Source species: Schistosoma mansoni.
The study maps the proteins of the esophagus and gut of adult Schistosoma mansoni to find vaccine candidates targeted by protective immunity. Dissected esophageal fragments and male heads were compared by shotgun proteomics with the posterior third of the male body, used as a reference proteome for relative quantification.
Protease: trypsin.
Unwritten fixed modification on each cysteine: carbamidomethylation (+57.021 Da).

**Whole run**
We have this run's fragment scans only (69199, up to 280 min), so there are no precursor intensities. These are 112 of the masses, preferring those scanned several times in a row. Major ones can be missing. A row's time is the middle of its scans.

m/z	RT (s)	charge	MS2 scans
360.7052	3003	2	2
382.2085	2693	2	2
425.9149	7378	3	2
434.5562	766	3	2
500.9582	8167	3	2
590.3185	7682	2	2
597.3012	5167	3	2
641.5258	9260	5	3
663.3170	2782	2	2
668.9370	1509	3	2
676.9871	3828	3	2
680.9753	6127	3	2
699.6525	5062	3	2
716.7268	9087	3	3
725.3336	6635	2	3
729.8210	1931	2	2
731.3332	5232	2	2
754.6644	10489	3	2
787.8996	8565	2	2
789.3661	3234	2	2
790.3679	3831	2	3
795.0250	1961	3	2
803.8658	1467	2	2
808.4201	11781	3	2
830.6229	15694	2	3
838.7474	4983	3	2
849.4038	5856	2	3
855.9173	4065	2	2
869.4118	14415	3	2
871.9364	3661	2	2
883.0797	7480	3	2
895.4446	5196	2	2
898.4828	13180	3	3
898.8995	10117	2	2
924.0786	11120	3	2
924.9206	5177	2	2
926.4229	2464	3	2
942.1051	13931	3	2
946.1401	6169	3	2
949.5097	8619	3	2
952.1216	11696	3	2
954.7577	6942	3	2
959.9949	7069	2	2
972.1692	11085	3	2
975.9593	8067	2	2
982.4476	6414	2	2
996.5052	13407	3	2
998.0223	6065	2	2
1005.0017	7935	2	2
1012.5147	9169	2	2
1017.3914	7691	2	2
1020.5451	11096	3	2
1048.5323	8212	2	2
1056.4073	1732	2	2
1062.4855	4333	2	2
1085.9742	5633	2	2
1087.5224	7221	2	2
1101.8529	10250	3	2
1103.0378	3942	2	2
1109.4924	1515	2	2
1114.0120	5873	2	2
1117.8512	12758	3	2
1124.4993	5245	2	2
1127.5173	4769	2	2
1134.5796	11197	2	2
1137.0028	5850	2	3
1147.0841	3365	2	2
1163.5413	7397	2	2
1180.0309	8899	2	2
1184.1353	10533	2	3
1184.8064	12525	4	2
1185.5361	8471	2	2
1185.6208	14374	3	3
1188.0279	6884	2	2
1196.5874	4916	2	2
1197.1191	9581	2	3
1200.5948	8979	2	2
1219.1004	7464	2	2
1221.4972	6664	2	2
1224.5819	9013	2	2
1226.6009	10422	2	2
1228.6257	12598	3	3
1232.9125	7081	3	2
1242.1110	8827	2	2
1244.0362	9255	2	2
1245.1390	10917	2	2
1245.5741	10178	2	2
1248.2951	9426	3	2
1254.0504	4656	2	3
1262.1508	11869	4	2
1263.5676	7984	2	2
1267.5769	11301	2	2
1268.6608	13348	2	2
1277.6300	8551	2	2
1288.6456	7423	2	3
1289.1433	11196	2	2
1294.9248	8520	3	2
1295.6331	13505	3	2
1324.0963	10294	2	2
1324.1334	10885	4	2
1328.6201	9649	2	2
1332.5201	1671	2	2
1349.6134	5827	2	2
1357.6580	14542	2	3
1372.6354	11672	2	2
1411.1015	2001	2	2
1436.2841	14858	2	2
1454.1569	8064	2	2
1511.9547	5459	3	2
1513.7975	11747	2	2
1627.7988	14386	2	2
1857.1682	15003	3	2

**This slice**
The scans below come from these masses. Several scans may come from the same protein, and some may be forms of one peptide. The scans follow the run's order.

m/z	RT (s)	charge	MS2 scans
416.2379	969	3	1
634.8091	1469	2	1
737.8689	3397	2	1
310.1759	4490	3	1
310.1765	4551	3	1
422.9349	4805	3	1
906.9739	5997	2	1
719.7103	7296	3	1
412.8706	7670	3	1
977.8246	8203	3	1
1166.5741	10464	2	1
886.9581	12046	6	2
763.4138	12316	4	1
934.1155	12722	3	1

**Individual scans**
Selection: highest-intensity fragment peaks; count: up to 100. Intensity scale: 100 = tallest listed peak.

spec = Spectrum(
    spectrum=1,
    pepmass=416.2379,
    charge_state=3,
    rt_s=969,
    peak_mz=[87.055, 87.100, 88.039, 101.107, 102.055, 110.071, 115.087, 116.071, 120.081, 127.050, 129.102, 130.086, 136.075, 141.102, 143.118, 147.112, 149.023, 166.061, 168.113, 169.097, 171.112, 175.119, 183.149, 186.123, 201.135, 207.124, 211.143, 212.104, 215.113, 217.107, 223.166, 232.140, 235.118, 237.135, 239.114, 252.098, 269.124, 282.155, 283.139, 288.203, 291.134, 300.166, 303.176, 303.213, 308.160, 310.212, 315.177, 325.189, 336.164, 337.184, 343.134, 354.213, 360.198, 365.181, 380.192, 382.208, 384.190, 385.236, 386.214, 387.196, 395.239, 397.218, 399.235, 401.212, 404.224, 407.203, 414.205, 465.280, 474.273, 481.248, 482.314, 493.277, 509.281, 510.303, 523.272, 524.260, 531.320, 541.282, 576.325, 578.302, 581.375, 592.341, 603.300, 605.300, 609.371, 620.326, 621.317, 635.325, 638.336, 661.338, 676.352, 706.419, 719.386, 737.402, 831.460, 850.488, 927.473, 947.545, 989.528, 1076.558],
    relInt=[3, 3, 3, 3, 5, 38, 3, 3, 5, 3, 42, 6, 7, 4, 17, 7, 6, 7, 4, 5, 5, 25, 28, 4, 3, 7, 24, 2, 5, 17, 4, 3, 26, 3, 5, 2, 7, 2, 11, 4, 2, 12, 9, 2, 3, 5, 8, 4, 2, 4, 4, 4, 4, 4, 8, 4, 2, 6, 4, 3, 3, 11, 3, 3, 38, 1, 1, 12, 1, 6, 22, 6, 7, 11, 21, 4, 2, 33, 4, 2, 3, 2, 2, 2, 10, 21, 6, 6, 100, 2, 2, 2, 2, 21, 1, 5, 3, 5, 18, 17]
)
Peptide: KGNPIVPHTAGR, 99%
Protein: Putative 40s ribosomal protein S5 (G4V605)
Assigned peaks: 87.06 is imm. N; 101.11 is a1; 110.07 is imm. H; 168.11 is b2-H2O; 169.10 is b2-NH3; 175.12 is y1; 183.15 is int. PI-CO; 186.12 is b2; 207.12 is int. PH-CO; 211.14 is int. PI; 212.10 is int. NP; 215.11 is y2-NH3; 232.14 is y2; 235.12 is int. PH; 239.11 is int. HT; 269.12 is int. GNP; 282.16 is b3-H2O; 283.14 is b3-NH3; 300.17 is b3; 303.18 is y3; 310.21 is int. PIV; 325.19 is int. NPI; 336.16 is int. PHT; 360.20 is y7-H2O^2+; 380.19 is b4-NH3; 382.21 is int. GNPI; 386.21 is y4-H2O; 387.20 is y4-NH3; 397.22 is b4; 404.22 is y4; 407.20 is int. PHTA; 474.27 is y9^2+; 493.28 is b5-NH3; 510.30 is b5; 523.27 is y5-H2O; 524.26 is y5-NH3; 541.28 is y5; 581.38 is a6; 592.34 is b6-NH3; 609.37 is b6; 620.33 is y6-H2O; 638.34 is y6; 706.42 is b7; 719.39 is y7-H2O; 737.40 is y7; 850.49 is y8; 947.55 is y9
Apparently also in the isolation window: GLSPTRPHPER (3+, m/z 416.23): 171.11 is b2; 401.21 is y3; 635.33 is y5; 989.53 is y8; 1076.56 is y9

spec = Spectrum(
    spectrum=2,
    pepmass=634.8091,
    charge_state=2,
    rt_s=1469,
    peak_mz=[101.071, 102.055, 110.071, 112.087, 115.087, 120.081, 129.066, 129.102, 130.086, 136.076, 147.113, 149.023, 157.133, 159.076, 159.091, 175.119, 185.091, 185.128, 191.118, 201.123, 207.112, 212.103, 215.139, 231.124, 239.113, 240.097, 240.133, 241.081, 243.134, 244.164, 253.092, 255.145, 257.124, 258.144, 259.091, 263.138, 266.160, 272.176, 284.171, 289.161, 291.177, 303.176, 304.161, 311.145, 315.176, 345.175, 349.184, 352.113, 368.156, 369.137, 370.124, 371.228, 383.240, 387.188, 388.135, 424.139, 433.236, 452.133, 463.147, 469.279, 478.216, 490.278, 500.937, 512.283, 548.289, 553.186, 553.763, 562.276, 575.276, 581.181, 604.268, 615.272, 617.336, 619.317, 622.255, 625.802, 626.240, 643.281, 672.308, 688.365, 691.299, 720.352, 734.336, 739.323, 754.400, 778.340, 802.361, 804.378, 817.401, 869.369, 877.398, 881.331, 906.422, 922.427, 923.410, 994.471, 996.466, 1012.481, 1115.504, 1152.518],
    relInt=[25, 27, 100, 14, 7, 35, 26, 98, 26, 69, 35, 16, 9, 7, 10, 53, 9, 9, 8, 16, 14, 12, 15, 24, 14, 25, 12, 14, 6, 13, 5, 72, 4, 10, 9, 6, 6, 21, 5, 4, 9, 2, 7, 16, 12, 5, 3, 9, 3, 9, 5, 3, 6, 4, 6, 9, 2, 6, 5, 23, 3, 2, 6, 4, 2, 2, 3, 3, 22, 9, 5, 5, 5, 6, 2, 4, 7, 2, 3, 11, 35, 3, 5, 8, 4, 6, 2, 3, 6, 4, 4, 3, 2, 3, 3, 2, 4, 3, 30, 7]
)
Peptide: QQEEELEKHV, 99%
Protein: Rhomboid domain-containing protein (A0A3Q0KRJ0)
Assigned peaks: 101.07 is a1; 102.06 is imm. E; 110.07 is imm. H; 239.11 is b2-H2O; 240.10 is b2-NH3; 255.15 is y2; 257.12 is b2; 368.16 is b3-H2O; 369.14 is b3-NH3; 370.12 is int. EEE-H2O; 371.23 is int. LEK; 383.24 is y3; 388.14 is int. EEE; 512.28 is y4; 562.28 is y9-NH3^2+; 625.80 is parent-H2O^2+; 626.24 is b5-H2O; 739.32 is b6-H2O; 754.40 is y6; 994.47 is y8-H2O; 996.47 is b8-H2O; 1012.48 is y8

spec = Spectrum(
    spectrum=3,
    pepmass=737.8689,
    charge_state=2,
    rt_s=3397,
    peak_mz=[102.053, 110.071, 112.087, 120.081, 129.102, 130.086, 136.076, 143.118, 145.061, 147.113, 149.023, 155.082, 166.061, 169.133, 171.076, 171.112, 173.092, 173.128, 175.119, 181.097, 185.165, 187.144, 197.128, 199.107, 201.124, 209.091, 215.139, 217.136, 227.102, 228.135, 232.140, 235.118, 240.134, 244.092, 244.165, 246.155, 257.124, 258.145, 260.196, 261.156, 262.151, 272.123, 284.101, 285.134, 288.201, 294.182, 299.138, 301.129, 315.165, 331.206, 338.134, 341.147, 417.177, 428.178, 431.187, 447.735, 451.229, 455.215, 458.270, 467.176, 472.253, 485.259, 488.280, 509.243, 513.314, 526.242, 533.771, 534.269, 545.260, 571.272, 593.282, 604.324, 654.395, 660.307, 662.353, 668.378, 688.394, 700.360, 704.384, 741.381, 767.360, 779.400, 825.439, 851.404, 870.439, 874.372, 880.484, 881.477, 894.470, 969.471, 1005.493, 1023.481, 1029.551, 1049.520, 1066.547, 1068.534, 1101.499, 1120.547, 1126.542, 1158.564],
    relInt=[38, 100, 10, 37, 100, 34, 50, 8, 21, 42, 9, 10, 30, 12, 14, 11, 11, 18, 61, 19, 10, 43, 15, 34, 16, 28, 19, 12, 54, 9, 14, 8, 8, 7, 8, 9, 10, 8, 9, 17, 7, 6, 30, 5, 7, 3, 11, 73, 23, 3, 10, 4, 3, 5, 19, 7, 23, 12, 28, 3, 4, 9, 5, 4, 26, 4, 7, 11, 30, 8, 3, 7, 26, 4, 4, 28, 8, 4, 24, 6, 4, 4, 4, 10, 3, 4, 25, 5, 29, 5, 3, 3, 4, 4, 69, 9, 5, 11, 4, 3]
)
Peptide: SGATEFGHSLNLNK, 99%
Protein: Putative growth hormone inducible transmembrane protein (G4VKQ6)
Assigned peaks: 110.07 is imm. H; 120.08 is imm. F; 129.10 is y1-H2O; 130.09 is y1-NH3; 145.06 is b2; 147.11 is y1; 261.16 is y2; 299.14 is b4-H2O; 428.18 is b5-H2O; 488.28 is y4; 688.39 is y6; 874.37 is b9; 1029.55 is y9; 1101.50 is b11

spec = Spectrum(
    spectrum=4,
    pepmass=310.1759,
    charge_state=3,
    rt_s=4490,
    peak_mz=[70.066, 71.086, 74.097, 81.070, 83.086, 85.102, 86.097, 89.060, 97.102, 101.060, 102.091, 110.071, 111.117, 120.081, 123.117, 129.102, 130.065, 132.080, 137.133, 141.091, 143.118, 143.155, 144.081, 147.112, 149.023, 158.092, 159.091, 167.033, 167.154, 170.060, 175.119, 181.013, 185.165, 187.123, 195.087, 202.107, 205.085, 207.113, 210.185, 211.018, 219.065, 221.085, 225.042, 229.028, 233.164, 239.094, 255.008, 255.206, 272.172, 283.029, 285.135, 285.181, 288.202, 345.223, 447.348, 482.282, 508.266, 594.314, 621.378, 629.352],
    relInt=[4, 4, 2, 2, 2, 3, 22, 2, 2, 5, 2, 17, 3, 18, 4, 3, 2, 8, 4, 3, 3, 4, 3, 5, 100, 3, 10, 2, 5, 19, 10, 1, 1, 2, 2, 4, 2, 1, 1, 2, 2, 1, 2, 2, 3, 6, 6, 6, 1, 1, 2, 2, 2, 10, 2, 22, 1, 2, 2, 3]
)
Peptide: WLFHGIR, 99%
Protein: Inositol-1-monophosphatase (A0A5K4FD47)
Assigned peaks: 86.10 is imm. L/I; 110.07 is imm. H; 120.08 is imm. F; 158.09 is y1-NH3; 159.09 is imm. W; 175.12 is y1; 272.17 is a2; 288.20 is y2; 345.22 is y3; 482.28 is y4; 629.35 is y5

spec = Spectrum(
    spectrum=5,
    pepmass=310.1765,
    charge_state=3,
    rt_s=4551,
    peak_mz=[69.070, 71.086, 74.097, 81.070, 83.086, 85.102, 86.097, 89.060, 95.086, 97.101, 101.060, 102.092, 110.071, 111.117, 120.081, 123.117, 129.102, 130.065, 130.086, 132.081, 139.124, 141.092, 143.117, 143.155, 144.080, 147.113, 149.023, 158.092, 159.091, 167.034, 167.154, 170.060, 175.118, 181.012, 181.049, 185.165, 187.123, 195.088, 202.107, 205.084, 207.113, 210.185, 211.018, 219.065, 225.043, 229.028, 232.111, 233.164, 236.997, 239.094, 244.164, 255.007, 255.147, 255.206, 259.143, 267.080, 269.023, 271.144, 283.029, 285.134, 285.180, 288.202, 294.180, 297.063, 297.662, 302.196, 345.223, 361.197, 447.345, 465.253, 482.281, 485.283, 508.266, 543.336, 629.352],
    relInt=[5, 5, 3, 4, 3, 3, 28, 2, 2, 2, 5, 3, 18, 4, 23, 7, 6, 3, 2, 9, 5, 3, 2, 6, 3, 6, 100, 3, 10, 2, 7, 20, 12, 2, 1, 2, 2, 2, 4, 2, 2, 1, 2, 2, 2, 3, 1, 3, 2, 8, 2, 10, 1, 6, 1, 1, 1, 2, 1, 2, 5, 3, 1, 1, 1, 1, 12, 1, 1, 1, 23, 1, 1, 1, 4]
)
Same precursor as scan 4. Recurring here: scan 4's y1, y2, y3, y4 and y5.
Peptide: WLFHGIR, 99%
Protein: Inositol-1-monophosphatase (A0A5K4FD47)
Assigned peaks: 86.10 is imm. L/I; 110.07 is imm. H; 120.08 is imm. F; 158.09 is y1-NH3; 159.09 is imm. W; 175.12 is y1; 288.20 is y2; 345.22 is y3; 465.25 is y4-NH3; 482.28 is y4; 629.35 is y5

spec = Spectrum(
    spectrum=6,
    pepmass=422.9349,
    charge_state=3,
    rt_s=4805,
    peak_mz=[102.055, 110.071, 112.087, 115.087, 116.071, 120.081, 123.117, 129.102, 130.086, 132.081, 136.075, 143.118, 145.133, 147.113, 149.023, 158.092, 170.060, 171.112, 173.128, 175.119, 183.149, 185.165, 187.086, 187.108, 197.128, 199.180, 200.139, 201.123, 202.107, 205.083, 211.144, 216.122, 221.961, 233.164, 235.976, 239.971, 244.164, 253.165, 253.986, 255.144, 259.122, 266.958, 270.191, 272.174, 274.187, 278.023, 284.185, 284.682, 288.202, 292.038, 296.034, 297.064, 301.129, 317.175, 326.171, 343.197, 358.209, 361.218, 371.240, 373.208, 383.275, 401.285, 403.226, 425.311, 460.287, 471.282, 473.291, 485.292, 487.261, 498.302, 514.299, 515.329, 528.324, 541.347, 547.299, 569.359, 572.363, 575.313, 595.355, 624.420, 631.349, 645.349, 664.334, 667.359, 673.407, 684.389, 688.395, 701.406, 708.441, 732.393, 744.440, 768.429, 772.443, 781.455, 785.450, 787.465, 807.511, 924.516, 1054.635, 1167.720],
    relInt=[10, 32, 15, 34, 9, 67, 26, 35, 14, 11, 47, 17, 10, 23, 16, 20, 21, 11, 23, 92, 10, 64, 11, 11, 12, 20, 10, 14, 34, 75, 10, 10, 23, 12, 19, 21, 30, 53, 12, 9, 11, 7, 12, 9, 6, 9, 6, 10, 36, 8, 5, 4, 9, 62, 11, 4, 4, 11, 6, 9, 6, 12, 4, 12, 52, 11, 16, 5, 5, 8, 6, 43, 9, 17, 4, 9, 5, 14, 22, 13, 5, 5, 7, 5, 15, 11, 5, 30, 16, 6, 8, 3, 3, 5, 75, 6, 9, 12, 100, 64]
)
Peptide: VIIRPIDVSVR, 99%
Protein: B41 domain-containing protein (A0A3Q0KHF0)
Assigned peaks: 112.09 is imm. R-NH3; 158.09 is y1-NH3; 175.12 is y1; 185.17 is a2; 233.16 is b4-NH3^2+; 274.19 is y2; 326.17 is int. PID; 361.22 is y3; 383.28 is int. IIR; 460.29 is y4; 471.28 is y8^2+; 575.31 is y5; 688.40 is y6; 768.43 is y7-NH3; 785.45 is y7; 807.51 is b7; 924.52 is y8-NH3; 1054.64 is y9; 1167.72 is y10

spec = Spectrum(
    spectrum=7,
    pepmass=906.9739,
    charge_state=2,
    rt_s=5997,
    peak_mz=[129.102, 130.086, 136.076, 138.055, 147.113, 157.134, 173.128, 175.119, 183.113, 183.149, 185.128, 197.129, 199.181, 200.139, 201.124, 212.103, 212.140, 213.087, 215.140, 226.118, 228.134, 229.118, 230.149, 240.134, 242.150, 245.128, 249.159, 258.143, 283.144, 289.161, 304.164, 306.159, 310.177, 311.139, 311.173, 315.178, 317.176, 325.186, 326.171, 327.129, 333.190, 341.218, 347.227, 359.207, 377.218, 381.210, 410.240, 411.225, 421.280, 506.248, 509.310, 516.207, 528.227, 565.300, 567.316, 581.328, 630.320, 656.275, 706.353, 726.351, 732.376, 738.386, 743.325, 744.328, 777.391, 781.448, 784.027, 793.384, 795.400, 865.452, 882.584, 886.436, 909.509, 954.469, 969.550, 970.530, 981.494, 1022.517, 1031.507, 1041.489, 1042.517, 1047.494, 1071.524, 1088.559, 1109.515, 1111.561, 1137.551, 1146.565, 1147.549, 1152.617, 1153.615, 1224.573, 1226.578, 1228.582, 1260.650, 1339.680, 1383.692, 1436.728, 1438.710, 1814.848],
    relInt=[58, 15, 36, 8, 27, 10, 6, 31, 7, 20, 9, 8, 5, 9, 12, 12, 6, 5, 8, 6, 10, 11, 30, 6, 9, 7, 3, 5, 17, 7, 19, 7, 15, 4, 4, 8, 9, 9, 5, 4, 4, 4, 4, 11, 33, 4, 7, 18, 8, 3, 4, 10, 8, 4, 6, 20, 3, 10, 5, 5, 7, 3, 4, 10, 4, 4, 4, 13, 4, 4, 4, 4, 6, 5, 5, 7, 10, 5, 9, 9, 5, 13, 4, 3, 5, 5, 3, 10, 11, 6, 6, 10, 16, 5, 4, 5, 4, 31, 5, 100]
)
Peptide: TKFPIDSDQSIGITYK, 99%
Protein: Calcium binding atopy-related autoantigen (G4VPR2)
Assigned peaks: 129.10 is y1-H2O; 130.09 is y1-NH3; 136.08 is imm. Y; 147.11 is y1; 212.14 is b2-H2O; 230.15 is b2; 240.13 is int. SIG-H2O; 258.14 is int. SIG; 310.18 is y2; 326.17 is int. PID; 359.21 is b3-H2O; 377.22 is b3; 411.23 is y3; 528.23 is int. PIDSD; 581.33 is y5; 781.45 is y7; 886.44 is b8-H2O; 909.51 is y8; 1111.56 is y10; 1226.58 is y11; 1339.68 is y12; 1436.73 is y13

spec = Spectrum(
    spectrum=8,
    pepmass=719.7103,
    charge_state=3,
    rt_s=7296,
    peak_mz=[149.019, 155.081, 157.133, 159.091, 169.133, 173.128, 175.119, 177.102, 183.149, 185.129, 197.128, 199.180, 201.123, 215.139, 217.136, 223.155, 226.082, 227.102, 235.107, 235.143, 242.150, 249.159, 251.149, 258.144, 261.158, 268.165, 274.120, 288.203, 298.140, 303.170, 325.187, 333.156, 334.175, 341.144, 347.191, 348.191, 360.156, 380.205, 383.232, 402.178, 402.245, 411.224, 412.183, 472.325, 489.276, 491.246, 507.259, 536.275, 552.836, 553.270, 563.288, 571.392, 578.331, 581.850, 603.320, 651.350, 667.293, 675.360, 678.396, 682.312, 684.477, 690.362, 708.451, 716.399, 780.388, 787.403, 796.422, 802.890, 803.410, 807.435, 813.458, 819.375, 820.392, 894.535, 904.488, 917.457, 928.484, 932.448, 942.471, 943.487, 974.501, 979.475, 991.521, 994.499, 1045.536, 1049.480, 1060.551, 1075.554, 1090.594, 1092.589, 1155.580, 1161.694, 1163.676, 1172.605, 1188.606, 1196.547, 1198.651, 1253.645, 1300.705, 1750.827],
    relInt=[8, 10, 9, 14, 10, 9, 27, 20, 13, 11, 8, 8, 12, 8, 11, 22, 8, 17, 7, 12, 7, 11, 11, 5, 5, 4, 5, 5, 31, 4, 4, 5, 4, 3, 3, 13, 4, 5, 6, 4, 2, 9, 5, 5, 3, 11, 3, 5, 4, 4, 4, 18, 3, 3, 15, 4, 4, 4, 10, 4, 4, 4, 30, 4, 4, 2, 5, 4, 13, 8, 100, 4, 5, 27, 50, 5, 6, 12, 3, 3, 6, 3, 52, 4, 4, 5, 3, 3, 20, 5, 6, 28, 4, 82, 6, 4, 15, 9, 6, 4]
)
Peptide: GFQNPEALKPFDPINNSIR, 99%
Protein: Putative growth hormone inducible transmembrane protein (G4VKQ6)
Assigned peaks: 175.12 is y1; 177.10 is a2; 288.20 is y2; 298.14 is int. PEA; 325.19 is int. PIN; 333.16 is b3; 341.14 is int. NPE; 360.16 is int. PFD; 411.22 is int. PEAL; 412.18 is int. NPEA; 489.28 is y4; 603.32 is y5; 716.40 is y6; 807.44 is y14^2+; 813.46 is y7; 928.48 is y8; 1075.55 is y9; 1155.58 is y10-NH3; 1172.61 is y10; 1300.71 is y11
Apparently also in the isolation window: LAYVSPEYLINR (2+, m/z 719.39): 185.13 is b2; 348.19 is b3; 402.25 is y3; 678.40 is y5; 904.49 is y7; 991.52 is y8; 1090.59 is y9; 1253.65 is y10

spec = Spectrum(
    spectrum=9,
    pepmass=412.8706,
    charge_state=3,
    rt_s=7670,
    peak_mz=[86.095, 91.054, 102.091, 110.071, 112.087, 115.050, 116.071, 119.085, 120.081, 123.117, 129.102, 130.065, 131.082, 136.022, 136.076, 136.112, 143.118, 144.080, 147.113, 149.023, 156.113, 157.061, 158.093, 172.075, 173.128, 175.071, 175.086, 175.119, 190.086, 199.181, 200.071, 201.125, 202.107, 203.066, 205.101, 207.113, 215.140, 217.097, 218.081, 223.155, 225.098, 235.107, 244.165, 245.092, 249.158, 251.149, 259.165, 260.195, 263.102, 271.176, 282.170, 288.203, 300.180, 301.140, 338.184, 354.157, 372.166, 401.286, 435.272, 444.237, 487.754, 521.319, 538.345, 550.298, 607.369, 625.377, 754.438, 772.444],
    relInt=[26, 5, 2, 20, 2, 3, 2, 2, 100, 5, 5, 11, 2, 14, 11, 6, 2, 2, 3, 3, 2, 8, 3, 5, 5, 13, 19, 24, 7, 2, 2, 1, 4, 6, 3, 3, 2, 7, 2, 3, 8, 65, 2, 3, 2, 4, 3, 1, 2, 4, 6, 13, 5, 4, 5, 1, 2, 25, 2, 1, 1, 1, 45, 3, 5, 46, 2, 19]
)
Peptide: DFSDFSHLLR, 99%
Protein: Calcium binding atopy-related autoantigen (G4VPR2)
Assigned peaks: 86.10 is imm. L/I; 110.07 is imm. H; 112.09 is imm. R-NH3; 120.08 is imm. F; 158.09 is y1-NH3; 175.07 is int. SD-CO; 175.12 is y1; 203.07 is int. SD; 223.16 is int. HL-CO; 225.10 is int. SH; 235.11 is a2; 245.09 is b2-H2O; 251.15 is int. HL; 263.10 is b2; 271.18 is y2-NH3; 288.20 is y2; 338.18 is int. SHL; 354.16 is int. FSH-H2O; 372.17 is int. FSH; 401.29 is y3; 444.24 is y7^2+; 487.75 is y8^2+; 521.32 is y4-NH3; 538.35 is y4; 607.37 is y5-H2O; 625.38 is y5; 754.44 is y6-H2O; 772.44 is y6

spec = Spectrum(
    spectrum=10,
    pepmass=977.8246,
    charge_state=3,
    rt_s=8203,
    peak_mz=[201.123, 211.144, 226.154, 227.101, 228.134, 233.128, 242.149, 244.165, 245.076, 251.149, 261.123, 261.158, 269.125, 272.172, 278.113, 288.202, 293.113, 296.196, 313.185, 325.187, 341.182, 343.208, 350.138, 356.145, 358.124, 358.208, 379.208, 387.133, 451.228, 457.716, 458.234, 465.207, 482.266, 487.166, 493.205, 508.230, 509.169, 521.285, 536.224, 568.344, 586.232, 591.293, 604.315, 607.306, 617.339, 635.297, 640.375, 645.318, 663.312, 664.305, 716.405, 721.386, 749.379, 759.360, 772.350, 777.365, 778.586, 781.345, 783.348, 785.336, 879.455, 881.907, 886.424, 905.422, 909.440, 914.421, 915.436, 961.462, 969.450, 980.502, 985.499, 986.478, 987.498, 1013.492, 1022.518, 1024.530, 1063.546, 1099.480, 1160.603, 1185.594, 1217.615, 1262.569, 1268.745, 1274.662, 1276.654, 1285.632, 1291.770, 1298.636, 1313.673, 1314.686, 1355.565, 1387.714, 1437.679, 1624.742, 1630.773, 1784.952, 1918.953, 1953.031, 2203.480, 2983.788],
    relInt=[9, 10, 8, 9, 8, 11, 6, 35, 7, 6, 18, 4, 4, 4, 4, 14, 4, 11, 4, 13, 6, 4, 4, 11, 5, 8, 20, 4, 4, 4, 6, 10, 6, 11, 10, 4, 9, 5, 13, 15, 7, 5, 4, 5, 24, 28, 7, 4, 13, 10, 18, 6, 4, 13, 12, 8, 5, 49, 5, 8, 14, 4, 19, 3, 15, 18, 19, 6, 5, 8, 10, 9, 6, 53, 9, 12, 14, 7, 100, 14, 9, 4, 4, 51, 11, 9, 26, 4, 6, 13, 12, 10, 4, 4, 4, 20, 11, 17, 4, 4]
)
Peptide: LQHPDWHVPVVGEYNPSPYVSLNQR, 99%
Protein: Rhomboid domain-containing protein (A0A3Q0KRJ0)
Assigned peaks: 242.15 is b2; 296.20 is int. VPV; 379.21 is b3; 457.72 is b7^2+; 536.22 is int. HPDW; 591.29 is b5; 617.34 is y5; 645.32 is int. PVVGEY; 716.41 is y6; 759.36 is b6-H2O; 777.37 is b6; 879.46 is y7; 886.42 is b15^2+; 914.42 is b7; 969.45 is b17-H2O^2+; 985.50 is a8; 1013.49 is b8; 1063.55 is y9; 1160.60 is y10; 1274.66 is y11; 1918.95 is y17

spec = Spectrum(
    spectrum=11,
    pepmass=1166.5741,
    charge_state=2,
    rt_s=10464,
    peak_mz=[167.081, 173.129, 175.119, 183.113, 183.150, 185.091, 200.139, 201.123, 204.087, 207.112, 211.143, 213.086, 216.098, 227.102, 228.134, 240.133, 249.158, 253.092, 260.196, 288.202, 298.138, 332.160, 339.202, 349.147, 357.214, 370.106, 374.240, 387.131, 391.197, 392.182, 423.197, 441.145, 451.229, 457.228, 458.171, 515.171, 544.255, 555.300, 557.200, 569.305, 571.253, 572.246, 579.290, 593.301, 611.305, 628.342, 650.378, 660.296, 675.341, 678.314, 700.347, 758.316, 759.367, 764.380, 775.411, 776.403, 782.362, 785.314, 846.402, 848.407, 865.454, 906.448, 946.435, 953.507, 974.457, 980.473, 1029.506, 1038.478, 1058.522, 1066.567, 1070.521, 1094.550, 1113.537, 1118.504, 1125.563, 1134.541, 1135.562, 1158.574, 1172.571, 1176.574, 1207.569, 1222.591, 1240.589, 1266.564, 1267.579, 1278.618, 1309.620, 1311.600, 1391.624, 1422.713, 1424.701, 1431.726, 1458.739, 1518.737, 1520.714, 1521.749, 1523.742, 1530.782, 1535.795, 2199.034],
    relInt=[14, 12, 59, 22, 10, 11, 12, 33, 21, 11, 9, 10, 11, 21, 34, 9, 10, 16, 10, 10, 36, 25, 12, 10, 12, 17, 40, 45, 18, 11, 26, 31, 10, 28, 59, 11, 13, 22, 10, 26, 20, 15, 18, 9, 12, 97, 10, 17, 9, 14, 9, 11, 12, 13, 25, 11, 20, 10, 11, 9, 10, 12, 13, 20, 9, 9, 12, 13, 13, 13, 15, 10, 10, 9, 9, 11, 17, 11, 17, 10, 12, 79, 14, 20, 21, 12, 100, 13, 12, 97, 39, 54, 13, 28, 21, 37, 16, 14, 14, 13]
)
Peptide: WSADDLNVHDLSLTDYINIK, 90%
Protein: Putative 40s ribosomal protein S5 (G4V605)
Assigned peaks: 260.20 is y2; 357.21 is y3-NH3; 374.24 is y3; 557.20 is b5-H2O; 650.38 is y5; 785.31 is b7-NH3; 1038.48 is b9; 1066.57 is y9; 1266.56 is b11; 1431.73 is y12; 1530.78 is y13

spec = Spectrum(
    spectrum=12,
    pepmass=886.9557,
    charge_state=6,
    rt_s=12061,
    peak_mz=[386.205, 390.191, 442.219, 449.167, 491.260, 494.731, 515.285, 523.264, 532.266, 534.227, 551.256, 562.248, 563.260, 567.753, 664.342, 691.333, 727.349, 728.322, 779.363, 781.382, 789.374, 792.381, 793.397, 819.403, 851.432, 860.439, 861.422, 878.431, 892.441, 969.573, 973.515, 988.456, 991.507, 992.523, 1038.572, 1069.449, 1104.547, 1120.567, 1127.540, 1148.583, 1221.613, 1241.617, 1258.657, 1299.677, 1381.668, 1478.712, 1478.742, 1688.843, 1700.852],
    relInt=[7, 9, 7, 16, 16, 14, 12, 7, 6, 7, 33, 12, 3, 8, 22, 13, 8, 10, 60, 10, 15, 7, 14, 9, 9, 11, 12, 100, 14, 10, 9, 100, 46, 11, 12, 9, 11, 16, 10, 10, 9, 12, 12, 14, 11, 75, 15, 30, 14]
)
Peptide: no peptide assigned

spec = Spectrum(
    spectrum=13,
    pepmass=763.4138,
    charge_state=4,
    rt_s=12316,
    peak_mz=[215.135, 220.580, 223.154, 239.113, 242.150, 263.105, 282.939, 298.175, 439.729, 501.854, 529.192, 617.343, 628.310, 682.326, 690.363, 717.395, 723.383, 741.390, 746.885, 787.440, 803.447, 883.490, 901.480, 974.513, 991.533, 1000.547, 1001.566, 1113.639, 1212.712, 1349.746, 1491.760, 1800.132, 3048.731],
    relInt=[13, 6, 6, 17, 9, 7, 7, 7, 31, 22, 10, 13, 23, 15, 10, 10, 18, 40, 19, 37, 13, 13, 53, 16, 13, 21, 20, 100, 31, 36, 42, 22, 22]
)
Peptide: HTFEIIHLLSGENPIHVLVNAVLNSGAR, 90%
Protein: Putative 40s ribosomal protein S5 (G4V605)
Assigned peaks: 239.11 is b2; 439.73 is b7^2+; 617.34 is y6; 628.31 is b5; 717.40 is b19^3+; 723.38 is b6-H2O; 741.39 is b6; 787.44 is y8; 883.49 is y9-H2O; 901.48 is y9; 991.53 is b8; 1000.55 is y10; 1113.64 is y11; 1212.71 is y12; 1349.75 is y13; 1491.76 is b13

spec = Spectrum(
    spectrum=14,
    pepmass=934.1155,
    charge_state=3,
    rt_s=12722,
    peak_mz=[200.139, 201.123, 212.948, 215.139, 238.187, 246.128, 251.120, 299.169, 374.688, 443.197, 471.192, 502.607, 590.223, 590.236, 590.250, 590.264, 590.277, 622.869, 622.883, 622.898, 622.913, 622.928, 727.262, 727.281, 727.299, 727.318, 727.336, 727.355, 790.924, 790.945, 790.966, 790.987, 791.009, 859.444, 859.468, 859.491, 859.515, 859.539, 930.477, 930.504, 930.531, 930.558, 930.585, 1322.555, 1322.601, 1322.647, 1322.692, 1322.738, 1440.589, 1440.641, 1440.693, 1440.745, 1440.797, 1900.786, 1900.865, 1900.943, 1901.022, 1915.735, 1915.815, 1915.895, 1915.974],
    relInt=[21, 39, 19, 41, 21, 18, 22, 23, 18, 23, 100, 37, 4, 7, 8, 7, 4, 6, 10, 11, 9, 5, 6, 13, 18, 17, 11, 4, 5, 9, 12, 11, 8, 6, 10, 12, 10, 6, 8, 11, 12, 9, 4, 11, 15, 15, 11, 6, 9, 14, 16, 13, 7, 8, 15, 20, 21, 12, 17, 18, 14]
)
Peptide: no confident match

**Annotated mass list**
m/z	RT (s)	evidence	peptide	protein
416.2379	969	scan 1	KGNPIVPHTAGR	Putative 40s ribosomal protein S5 (G4V605)
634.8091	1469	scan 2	QQEEELEKHV	Rhomboid domain-containing protein (A0A3Q0KRJ0)
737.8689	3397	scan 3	SGATEFGHSLNLNK	Putative growth hormone inducible transmembrane protein (G4VKQ6)
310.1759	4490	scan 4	WLFHGIR	Inositol-1-monophosphatase (A0A5K4FD47)
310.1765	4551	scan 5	WLFHGIR	Inositol-1-monophosphatase (A0A5K4FD47)
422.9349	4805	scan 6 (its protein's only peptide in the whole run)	VIIRPIDVSVR	B41 domain-containing protein (A0A3Q0KHF0) (rests on one peptide)
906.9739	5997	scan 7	TKFPIDSDQSIGITYK	Calcium binding atopy-related autoantigen (G4VPR2)
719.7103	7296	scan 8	GFQNPEALKPFDPINNSIR	Putative growth hormone inducible transmembrane protein (G4VKQ6)
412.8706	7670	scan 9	DFSDFSHLLR	Calcium binding atopy-related autoantigen (G4VPR2)
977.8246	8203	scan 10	LQHPDWHVPVVGEYNPSPYVSLNQR	Rhomboid domain-containing protein (A0A3Q0KRJ0)
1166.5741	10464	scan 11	WSADDLNVHDLSLTDYINIK	Putative 40s ribosomal protein S5 (G4V605)
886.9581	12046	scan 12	unassigned	-
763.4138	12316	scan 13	HTFEIIHLLSGENPIHVLVNAVLNSGAR	Putative 40s ribosomal protein S5 (G4V605)
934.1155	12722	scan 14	unassigned	-

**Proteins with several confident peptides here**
- Scans 1, 11 and 13: 3 peptides of Putative 40s ribosomal protein S5 (G4V605). These scans cover residues 13-32, 34-45 and 85-112 of its 194 residues.
- Scans 2 and 10: 2 peptides of Rhomboid domain-containing protein (A0A3Q0KRJ0). These scans cover residues 111-135 and 143-152 of its 152 residues.
- Scans 3 and 8: 2 peptides of Putative growth hormone inducible transmembrane protein (G4VKQ6). These scans cover residues 61-74 and 316-334 of its 358 residues.
- Scans 7 and 9: 2 peptides of Calcium binding atopy-related autoantigen (G4VPR2). These scans cover residues 388-413 of its 520 residues.